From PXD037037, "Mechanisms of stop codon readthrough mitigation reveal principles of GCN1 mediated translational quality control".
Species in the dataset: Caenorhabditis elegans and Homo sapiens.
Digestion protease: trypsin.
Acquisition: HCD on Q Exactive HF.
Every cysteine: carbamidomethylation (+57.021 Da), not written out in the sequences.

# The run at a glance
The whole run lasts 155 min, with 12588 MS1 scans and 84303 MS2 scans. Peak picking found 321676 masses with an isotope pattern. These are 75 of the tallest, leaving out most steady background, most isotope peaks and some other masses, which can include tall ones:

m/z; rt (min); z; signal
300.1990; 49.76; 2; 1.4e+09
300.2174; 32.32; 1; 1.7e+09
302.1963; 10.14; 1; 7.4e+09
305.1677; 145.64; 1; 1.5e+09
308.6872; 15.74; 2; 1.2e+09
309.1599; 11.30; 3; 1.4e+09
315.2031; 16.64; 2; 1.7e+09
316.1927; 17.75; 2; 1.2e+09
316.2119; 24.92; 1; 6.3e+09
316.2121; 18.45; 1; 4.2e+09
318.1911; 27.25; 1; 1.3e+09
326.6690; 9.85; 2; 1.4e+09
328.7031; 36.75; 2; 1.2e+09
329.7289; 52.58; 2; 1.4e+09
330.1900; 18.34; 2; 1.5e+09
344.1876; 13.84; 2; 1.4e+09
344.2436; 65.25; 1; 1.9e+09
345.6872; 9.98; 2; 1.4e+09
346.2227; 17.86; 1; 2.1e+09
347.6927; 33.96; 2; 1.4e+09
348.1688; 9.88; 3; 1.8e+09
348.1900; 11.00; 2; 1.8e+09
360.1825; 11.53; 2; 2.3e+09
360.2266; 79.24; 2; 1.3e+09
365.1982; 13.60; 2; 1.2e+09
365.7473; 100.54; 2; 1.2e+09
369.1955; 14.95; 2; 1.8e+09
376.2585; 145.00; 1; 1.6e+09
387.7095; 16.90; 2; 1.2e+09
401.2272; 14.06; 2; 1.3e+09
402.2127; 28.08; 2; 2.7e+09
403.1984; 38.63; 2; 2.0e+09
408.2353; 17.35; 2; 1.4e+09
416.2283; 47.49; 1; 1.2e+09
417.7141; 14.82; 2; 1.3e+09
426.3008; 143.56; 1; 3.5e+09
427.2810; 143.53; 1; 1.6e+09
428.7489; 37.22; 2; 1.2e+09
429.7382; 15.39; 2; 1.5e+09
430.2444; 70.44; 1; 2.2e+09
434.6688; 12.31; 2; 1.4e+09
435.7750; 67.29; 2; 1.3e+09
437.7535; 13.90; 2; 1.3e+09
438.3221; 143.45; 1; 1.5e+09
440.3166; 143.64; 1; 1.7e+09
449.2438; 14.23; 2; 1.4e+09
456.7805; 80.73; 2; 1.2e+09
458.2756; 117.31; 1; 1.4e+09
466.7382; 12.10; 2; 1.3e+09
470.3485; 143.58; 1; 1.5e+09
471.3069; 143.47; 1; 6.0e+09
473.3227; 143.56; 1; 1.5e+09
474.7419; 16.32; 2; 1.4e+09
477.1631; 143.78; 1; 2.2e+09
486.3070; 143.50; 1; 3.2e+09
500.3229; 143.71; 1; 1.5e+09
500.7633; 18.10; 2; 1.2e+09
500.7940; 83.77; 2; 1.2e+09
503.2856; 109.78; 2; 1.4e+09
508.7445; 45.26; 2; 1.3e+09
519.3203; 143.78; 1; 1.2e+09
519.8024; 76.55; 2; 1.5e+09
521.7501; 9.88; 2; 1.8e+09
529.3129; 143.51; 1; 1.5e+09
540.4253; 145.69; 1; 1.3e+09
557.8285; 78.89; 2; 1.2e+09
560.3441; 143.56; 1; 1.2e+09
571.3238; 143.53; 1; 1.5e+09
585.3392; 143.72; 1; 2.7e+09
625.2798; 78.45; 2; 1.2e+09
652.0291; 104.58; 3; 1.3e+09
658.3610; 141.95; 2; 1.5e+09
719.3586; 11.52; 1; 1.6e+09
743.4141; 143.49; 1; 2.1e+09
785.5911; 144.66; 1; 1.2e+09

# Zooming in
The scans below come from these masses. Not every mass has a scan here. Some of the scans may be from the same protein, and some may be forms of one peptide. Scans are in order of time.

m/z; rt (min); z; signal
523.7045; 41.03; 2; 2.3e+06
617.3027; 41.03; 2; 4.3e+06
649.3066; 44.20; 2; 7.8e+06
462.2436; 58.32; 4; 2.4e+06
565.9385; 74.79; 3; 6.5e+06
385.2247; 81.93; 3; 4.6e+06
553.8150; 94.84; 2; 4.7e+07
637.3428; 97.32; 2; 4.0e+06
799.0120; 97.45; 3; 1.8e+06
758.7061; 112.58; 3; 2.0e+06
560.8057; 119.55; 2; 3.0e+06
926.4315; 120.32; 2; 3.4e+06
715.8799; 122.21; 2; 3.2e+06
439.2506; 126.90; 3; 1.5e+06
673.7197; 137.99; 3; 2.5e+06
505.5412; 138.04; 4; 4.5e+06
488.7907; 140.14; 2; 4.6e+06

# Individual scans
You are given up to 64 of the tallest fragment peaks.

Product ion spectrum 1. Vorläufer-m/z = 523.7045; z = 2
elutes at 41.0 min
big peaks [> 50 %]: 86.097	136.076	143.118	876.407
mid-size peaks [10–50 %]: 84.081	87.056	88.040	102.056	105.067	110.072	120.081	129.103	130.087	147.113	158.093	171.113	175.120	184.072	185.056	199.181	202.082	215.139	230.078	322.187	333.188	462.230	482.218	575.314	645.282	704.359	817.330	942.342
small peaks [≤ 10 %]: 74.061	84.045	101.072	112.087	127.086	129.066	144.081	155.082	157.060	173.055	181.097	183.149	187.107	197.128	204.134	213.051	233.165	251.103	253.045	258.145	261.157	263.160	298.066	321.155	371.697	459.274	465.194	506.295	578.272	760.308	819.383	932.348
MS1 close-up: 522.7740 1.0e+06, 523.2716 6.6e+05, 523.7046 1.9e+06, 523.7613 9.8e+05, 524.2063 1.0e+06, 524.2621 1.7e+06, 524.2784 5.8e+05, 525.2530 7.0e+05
ID: NDGDYCFR, probability 99%
Peak annotations: 175.120 -> y1, 322.187 -> y2, 482.218 -> y3, 645.282 -> y4, 760.308 -> y5, 817.330 -> y6, 230.078 -> b2, 158.093 -> y1-NH3, 465.194 -> y3-NH3, 213.051 -> b2-NH3, 87.056 -> a1, 202.082 -> a2, 88.040 -> imm(D), 112.087 -> imm(R-NH3), 120.081 -> imm(F), 136.076 -> imm(Y)
Further peaks fit a co-eluting peptide: AVGDELETGR, 2+, precursor 523.76. Ions: 171.113 -> b2, 333.188 -> y3, 462.230 -> y4, 575.314 -> y5, 704.359 -> y6, 819.383 -> y7, 876.407 -> y8

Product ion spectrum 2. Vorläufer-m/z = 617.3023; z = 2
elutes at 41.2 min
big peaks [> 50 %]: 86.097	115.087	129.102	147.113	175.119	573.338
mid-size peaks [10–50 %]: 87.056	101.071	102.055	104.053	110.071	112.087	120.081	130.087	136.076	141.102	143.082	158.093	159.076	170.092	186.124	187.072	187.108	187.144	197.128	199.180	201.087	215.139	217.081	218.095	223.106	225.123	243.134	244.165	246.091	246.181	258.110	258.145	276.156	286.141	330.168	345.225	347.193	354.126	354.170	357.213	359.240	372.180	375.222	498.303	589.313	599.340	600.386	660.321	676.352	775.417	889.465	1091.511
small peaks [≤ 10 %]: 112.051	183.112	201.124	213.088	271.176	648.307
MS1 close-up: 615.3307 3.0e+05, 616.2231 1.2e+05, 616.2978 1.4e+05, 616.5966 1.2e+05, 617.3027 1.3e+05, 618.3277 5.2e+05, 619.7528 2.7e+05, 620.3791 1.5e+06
ID: AADSNVSEIAEK, probability 99%
Peak annotations: 147.113 -> y1, 276.156 -> y2, 347.193 -> y3, 589.313 -> y5, 676.352 -> y6, 775.417 -> y7, 889.465 -> y8, 143.082 -> b2, 258.110 -> b3, 129.102 -> y1-H2O, 130.087 -> y1-NH3, 258.145 -> y2-H2O, 330.168 -> y3-NH3, 115.087 -> a2, 86.097 -> imm(L/I), 87.056 -> imm(N), 102.055 -> imm(E)

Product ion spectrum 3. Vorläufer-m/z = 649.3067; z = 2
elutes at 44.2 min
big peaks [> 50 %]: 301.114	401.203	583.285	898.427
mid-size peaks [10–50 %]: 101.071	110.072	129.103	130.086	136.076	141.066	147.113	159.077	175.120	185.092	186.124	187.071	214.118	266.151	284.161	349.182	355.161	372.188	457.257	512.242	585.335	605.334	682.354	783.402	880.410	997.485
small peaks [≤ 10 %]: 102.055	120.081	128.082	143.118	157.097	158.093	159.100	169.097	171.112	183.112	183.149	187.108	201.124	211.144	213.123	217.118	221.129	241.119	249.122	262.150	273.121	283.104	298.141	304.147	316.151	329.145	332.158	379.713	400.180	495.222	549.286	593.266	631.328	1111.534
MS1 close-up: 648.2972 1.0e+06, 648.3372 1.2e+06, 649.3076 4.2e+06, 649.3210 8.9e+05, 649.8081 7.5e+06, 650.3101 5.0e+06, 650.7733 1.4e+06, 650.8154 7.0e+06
ID: GENVDTVAYSSR, probability 99%
Peak annotations: 175.120 -> y1, 262.150 -> y2, 349.182 -> y3, 512.242 -> y4, 583.285 -> y5, 682.354 -> y6, 783.402 -> y7, 898.427 -> y8, 997.485 -> y9, 1111.534 -> y10, 187.071 -> b2, 301.114 -> b3, 400.180 -> b4, 158.093 -> y1-NH3, 332.158 -> y3-NH3, 495.222 -> y4-NH3, 880.410 -> y8-H2O, 283.104 -> b3-H2O, 159.077 -> a2, 273.121 -> a3, 372.188 -> a4, 143.118 -> internal VA-CO, 171.112 -> internal VA, 183.112 -> internal TV-H2O, 186.124 -> internal NV-CO, 201.124 -> internal TV, 214.118 -> internal NV, 298.141 -> internal VDT-H2O, 316.151 -> internal VDT, 329.145 -> internal NVD, 102.055 -> imm(E), 136.076 -> imm(Y)

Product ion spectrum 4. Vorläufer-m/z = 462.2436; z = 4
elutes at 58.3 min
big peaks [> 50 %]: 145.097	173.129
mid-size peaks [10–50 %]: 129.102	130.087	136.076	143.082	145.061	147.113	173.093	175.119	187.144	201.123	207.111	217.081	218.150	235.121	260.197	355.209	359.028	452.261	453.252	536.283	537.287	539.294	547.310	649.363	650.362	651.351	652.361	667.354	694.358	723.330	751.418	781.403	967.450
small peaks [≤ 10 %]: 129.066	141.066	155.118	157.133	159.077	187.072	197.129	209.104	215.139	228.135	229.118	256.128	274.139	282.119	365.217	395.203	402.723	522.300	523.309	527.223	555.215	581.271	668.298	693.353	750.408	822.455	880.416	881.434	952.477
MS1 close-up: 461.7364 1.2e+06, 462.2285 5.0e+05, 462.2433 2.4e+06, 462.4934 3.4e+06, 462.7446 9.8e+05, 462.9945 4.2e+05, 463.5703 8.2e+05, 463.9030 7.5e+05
ID: ISGESGHLIADVQSPHAK, probability 99%
Peak annotations: 147.113 -> y1, 218.150 -> y2, 355.209 -> y3, 452.261 -> y4, 539.294 -> y5, 667.354 -> y6, 952.477 -> y9, 201.123 -> b2, 668.298 -> b7, 129.102 -> y1-H2O, 130.087 -> y1-NH3, 173.129 -> a2, 282.119 -> internal SGH, 395.203 -> internal SGHL

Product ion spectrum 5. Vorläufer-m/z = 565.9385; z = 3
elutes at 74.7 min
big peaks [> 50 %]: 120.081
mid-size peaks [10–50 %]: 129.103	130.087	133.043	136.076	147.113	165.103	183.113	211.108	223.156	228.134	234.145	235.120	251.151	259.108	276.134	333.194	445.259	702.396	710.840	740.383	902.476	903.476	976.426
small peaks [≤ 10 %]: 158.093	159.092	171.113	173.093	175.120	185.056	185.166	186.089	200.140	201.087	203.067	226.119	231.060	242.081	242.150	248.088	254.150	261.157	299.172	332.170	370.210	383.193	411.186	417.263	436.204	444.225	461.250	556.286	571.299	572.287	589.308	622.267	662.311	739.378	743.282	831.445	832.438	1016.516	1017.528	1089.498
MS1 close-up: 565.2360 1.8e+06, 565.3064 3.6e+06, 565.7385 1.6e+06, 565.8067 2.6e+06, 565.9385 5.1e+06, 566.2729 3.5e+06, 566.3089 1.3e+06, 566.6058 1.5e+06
ID: FQPPHLPQEADSDSK, probability 99%
Peak annotations: 147.113 -> y1, 234.145 -> y2, 436.204 -> y4, 622.267 -> y6, 976.426 -> y9, 1089.498 -> y10, 662.311 -> y12^2, 710.840 -> y13^2, 276.134 -> b2, 129.103 -> y1-H2O, 130.087 -> y1-NH3, 259.108 -> b2-NH3, 332.170 -> internal PPH, 445.259 -> internal PPHL, 120.081 -> imm(F)

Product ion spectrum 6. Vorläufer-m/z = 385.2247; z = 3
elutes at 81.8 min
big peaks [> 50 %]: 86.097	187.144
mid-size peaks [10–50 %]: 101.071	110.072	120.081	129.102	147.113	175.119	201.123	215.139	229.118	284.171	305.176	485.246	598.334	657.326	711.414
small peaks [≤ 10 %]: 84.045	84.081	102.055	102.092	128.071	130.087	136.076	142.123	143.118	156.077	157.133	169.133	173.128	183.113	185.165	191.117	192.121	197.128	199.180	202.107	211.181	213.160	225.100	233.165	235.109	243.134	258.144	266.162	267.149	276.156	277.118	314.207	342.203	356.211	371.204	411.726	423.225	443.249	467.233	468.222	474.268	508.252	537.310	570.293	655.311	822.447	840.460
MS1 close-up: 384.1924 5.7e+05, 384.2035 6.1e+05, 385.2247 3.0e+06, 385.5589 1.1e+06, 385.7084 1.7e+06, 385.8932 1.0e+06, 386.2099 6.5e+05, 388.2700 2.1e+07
ID: TIVELLNSHK, probability 99%
Peak annotations: 147.113 -> y1, 284.171 -> y2, 371.204 -> y3, 485.246 -> y4, 598.334 -> y5, 711.414 -> y6, 356.211 -> y6^2, 840.460 -> y7, 215.139 -> b2, 314.207 -> b3, 443.249 -> b4, 129.102 -> y1-H2O, 130.087 -> y1-NH3, 266.162 -> y2-H2O, 267.149 -> y2-NH3, 467.233 -> y4-H2O, 468.222 -> y4-NH3, 822.447 -> y7-H2O, 411.726 -> y7-H2O^2, 197.128 -> b2-H2O, 187.144 -> a2, 185.165 -> internal IV-CO, 201.123 -> internal VE-CO, 213.160 -> internal IV, 225.100 -> internal SH, 229.118 -> internal VE, 243.134 -> internal EL, 342.203 -> internal IVE, 84.045 -> imm(E-H2O), 84.081 -> imm(K-NH3), 86.097 -> imm(L/I), 102.055 -> imm(E), 110.072 -> imm(H)

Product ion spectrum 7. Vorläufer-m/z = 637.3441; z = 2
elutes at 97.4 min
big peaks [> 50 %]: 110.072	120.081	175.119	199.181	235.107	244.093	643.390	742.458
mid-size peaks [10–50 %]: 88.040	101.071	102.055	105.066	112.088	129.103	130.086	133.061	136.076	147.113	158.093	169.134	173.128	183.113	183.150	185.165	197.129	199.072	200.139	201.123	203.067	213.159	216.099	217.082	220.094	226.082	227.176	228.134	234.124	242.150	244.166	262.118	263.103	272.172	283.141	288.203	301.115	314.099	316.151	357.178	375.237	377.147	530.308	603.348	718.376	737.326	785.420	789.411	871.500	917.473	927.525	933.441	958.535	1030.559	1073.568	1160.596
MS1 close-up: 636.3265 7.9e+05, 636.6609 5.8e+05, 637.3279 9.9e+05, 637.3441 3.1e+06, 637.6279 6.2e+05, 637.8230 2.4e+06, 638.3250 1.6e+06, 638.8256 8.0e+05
ID: LSDSEVLNQLR, probability 99%
Peak annotations: 175.119 -> y1, 288.203 -> y2, 530.308 -> y4, 643.390 -> y5, 742.458 -> y6, 871.500 -> y7, 958.535 -> y8, 1073.568 -> y9, 1160.596 -> y10, 201.123 -> b2, 316.151 -> b3, 158.093 -> y1-NH3, 183.113 -> b2-H2O, 173.128 -> a2, 88.040 -> imm(D), 101.071 -> imm(Q), 102.055 -> imm(E), 112.088 -> imm(R-NH3)

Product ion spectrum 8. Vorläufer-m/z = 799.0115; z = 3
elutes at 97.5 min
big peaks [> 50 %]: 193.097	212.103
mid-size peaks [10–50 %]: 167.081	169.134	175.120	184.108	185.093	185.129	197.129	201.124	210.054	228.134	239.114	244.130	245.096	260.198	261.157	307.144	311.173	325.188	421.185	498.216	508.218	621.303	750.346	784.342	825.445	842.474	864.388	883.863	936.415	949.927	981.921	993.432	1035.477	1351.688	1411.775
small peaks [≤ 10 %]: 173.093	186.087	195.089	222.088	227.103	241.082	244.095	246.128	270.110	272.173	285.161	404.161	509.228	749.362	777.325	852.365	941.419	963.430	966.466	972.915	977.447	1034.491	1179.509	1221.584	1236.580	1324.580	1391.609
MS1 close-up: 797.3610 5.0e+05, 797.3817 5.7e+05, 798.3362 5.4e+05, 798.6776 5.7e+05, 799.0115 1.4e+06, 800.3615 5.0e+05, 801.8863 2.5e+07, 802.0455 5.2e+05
ID: GYPNPVSHSEM[Oxidation]WENELSNCK as its M+1 isotope, probability 95%
Peak annotations: 307.144 -> y2, 421.185 -> y3, 508.218 -> y4, 621.303 -> y5, 750.346 -> y6, 864.388 -> y7, 993.432 -> y8, 1179.509 -> y9, 883.863 -> y14^2, 981.921 -> y16^2, 404.161 -> y3-NH3, 949.927 -> y16-CH4SO^2, 972.915 -> y16-H2O^2, 193.097 -> a2, 311.173 -> internal NPV

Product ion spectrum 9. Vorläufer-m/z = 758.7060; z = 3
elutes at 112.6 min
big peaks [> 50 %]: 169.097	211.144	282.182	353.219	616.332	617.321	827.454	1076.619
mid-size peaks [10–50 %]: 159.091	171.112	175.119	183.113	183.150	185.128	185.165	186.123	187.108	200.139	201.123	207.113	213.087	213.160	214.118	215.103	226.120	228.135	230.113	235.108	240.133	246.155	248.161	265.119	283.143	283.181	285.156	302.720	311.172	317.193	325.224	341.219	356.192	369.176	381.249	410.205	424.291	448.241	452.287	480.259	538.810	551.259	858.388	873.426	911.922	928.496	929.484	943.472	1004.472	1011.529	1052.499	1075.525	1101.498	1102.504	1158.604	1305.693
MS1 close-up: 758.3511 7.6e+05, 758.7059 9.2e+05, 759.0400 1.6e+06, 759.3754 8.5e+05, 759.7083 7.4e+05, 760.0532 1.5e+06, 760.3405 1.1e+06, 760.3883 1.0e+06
ID: APLAVNAQDGDFM[Oxidation]TPLHYAAR, probability 99%
Peak annotations: 175.119 -> y1, 246.155 -> y2, 317.193 -> y3, 480.259 -> y4, 617.321 -> y5, 827.454 -> y7, 928.496 -> y8, 1075.525 -> y9, 911.922 -> y16^2, 169.097 -> b2, 282.182 -> b3, 353.219 -> b4, 452.287 -> b5, 1052.499 -> b11, 1158.604 -> y10-CH4SO, 325.224 -> a4, 424.291 -> a5, 285.156 -> internal AVN, 356.192 -> internal AVNA, 381.249 -> internal PLAV

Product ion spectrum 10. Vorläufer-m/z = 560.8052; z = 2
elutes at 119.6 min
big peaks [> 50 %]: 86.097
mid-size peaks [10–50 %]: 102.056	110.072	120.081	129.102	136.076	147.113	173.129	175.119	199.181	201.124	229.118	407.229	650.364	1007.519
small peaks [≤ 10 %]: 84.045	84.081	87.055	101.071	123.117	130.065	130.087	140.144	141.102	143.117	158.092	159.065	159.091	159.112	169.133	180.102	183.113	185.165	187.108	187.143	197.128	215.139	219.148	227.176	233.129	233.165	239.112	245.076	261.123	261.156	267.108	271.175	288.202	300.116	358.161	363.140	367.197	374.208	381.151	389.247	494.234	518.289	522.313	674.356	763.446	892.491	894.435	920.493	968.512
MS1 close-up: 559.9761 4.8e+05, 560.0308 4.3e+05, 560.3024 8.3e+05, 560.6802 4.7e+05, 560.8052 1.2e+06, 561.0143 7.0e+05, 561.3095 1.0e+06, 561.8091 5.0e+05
ID: IDELQSFLR, probability 99%
Peak annotations: 175.119 -> y1, 288.202 -> y2, 650.364 -> y5, 763.446 -> y6, 892.491 -> y7, 1007.519 -> y8, 229.118 -> b2, 358.161 -> b3, 158.092 -> y1-NH3, 271.175 -> y2-NH3, 201.124 -> a2, 245.076 -> internal DE, 84.045 -> imm(E-H2O), 86.097 -> imm(L/I), 101.071 -> imm(Q), 102.056 -> imm(E), 120.081 -> imm(F)

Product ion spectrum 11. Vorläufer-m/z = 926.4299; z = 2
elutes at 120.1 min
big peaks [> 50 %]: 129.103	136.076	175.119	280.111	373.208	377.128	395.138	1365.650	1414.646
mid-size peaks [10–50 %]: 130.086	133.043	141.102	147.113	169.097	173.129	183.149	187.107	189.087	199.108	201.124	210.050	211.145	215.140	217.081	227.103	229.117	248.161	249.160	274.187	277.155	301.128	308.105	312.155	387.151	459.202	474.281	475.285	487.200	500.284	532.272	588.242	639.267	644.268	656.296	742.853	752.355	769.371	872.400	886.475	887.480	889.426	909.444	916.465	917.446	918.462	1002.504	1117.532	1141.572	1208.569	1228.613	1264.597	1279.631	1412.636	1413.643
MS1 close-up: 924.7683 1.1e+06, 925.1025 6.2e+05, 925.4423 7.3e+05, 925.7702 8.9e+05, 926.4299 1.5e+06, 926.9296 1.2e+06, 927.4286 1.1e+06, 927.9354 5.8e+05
ID: ADYHTFDILEDEEVR, probability 99%
Peak annotations: 175.119 -> y1, 274.187 -> y2, 532.272 -> y4, 889.426 -> y7, 1002.504 -> y8, 1117.532 -> y9, 1264.597 -> y10, 1365.650 -> y11, 487.200 -> b4, 588.242 -> b5, 872.400 -> y7-NH3, 742.853 -> y12-H2O^2, 459.202 -> a4, 136.076 -> imm(Y)

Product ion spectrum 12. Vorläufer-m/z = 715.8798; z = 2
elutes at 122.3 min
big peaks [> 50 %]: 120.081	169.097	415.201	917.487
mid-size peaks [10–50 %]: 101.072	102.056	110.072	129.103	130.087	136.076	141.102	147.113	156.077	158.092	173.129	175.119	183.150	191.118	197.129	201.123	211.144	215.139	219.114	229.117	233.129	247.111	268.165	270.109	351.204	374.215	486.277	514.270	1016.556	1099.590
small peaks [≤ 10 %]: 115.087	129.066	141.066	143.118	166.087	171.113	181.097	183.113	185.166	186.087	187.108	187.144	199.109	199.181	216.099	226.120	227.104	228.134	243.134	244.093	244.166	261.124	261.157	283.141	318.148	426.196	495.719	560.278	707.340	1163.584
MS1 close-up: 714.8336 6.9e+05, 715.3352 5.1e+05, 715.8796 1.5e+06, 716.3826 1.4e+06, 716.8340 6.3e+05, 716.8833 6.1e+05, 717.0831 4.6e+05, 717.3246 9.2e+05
ID: PAVM[Oxidation]VPLFADQAR, probability 99%
Peak annotations: 175.119 -> y1, 374.215 -> y3, 560.278 -> y5, 707.340 -> y6, 917.487 -> y8, 1016.556 -> y9, 1163.584 -> y10, 169.097 -> b2, 268.165 -> b3, 415.201 -> b4, 514.270 -> b5, 158.092 -> y1-NH3, 1099.590 -> y10-CH4SO, 351.204 -> b4-CH4SO, 141.102 -> a2, 486.277 -> a5, 143.118 -> internal AV-CO, 171.113 -> internal AV, 183.150 -> internal PL-CO, 191.118 -> internal FA-CO, 197.129 -> internal VP, 211.144 -> internal PL, 216.099 -> internal DQ-CO, 219.114 -> internal FA, 244.093 -> internal DQ, 247.111 -> internal VM[Oxidation], 318.148 -> internal AVM[Oxidation], 101.072 -> imm(Q), 120.081 -> imm(F)

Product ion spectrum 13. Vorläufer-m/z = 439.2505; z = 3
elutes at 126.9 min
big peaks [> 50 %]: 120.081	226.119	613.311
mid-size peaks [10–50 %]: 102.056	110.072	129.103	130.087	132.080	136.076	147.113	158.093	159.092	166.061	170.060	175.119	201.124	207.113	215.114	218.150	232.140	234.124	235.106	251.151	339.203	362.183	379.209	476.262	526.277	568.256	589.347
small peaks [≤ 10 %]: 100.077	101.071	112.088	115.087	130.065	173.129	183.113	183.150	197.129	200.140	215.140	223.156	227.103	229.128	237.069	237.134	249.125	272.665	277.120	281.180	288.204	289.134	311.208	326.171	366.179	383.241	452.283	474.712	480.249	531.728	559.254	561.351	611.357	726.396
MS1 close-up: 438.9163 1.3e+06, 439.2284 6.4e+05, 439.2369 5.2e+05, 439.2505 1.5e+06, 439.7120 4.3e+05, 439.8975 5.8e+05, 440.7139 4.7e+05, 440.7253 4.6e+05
ID: LHPQLISFFGR as its M+1 isotope, probability 99%
Peak annotations: 175.119 -> y1, 232.140 -> y2, 379.209 -> y3, 526.277 -> y4, 613.311 -> y5, 726.396 -> y6, 251.151 -> b2, 476.262 -> b4, 589.347 -> b5, 158.093 -> y1-NH3, 215.114 -> y2-NH3, 362.183 -> y3-NH3, 223.156 -> a2, 561.351 -> a5, 173.129 -> internal IS-CO, 183.113 -> internal IS-H2O, 201.124 -> internal IS, 207.113 -> internal SF-CO, 226.119 -> internal PQ, 235.106 -> internal SF, 339.203 -> internal PQL, 101.071 -> imm(Q), 110.072 -> imm(H), 112.088 -> imm(R-NH3), 120.081 -> imm(F)

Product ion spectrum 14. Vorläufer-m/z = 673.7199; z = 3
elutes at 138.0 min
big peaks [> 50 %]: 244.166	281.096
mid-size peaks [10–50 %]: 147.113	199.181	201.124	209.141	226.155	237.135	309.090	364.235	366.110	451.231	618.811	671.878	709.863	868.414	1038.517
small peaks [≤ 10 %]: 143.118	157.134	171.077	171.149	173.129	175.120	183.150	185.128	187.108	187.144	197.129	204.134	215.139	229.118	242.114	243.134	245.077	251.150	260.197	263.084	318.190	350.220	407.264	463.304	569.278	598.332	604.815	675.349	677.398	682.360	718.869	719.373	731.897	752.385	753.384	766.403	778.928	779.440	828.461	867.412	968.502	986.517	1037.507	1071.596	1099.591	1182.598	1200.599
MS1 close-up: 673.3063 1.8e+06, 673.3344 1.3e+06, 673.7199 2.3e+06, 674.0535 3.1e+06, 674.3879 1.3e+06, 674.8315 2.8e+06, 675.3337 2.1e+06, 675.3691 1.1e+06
ID: ILHVVDPFRGDNVLSIPK, probability 90%
Peak annotations: 147.113 -> y1, 244.166 -> y2, 671.878 -> y12^2, 778.928 -> y14^2, 828.461 -> y15^2, 598.332 -> y16^3, 364.235 -> b3, 463.304 -> b4, 677.398 -> b6, 682.360 -> b12^2, 731.897 -> b13^2, 226.155 -> y2-H2O, 199.181 -> a2, 350.220 -> internal LHV, 451.231 -> internal HVVD

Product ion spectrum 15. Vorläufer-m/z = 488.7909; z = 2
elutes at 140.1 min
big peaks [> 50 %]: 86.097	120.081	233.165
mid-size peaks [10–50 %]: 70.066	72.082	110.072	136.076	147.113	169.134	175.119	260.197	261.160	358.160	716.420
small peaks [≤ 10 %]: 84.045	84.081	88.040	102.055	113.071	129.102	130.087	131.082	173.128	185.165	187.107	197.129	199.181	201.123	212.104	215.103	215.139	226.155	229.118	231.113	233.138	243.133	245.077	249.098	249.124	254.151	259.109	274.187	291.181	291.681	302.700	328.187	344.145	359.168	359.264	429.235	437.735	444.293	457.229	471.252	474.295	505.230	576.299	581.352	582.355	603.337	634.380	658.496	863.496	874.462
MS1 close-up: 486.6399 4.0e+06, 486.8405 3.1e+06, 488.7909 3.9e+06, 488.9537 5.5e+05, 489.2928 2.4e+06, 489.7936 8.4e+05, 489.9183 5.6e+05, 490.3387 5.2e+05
ID: LFLEDVLK, probability 99%
Peak annotations: 147.113 -> y1, 260.197 -> y2, 359.264 -> y3, 474.295 -> y4, 603.337 -> y5, 716.420 -> y6, 863.496 -> y7, 261.160 -> b2, 129.102 -> y1-H2O, 130.087 -> y1-NH3, 233.165 -> a2, 187.107 -> internal DV-CO, 215.103 -> internal DV, 215.139 -> internal LE-CO, 243.133 -> internal LE, 245.077 -> internal ED, 328.187 -> internal DVL, 344.145 -> internal EDV, 358.160 -> internal LED, 457.229 -> internal LEDV, 505.230 -> internal FLED, 72.082 -> imm(V), 84.045 -> imm(E-H2O), 84.081 -> imm(K-NH3), 86.097 -> imm(L/I), 88.040 -> imm(D), 102.055 -> imm(E), 120.081 -> imm(F)

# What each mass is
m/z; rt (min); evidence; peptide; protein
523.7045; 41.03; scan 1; NDGDYCFR; C43E11.9
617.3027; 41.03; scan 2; AADSNVSEIAEK; cid-1
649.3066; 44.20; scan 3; GENVDTVAYSSR; cerk-1
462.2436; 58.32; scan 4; ISGESGHLIADVQSPHAK; cerk-1
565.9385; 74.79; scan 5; FQPPHLPQEADSDSK; sto-1
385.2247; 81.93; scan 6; TIVELLNSHK; glrx-3
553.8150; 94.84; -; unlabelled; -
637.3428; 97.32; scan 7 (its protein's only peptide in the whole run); LSDSEVLNQLR; max-2 (rests on one peptide)
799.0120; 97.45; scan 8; GYPNPVSHSEM[Oxidation]WENELSNCK as its M+1 isotope; cec-5
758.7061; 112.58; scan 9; APLAVNAQDGDFM[Oxidation]TPLHYAAR; trpa-1
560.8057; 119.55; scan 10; IDELQSFLR; cid-1
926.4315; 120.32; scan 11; ADYHTFDILEDEEVR; glrx-3
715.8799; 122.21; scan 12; PAVM[Oxidation]VPLFADQAR; ugt-22
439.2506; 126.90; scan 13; LHPQLISFFGR as its M+1 isotope; cerk-1
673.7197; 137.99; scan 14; ILHVVDPFRGDNVLSIPK; cid-1
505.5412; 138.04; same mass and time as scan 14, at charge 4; ILHVVDPFRGDNVLSIPK; cid-1
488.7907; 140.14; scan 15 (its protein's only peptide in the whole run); LFLEDVLK; CAB39 protein (C0P287) (rests on one peptide)

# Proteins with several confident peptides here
- Scans 2, 10 and 14: 3 peptides of 4Fe-4S ferredoxin-type domain-containing protein (cid-1, Q09409). These scans cover residues 614-631, 811-822 and 1034-1042 of its 1425 residues.
- Scans 3, 4 and 13: 3 peptides of Ceramide kinase 1 (cerk-1, Q9TZI1). These scans cover residues 26-37, 40-57 and 516-526 of its 549 residues.
- Scans 6 and 11: 2 peptides of Glutaredoxin 3 (glrx-3, H2KZJ5). These scans cover residues 166-175 and 284-298 of its 345 residues.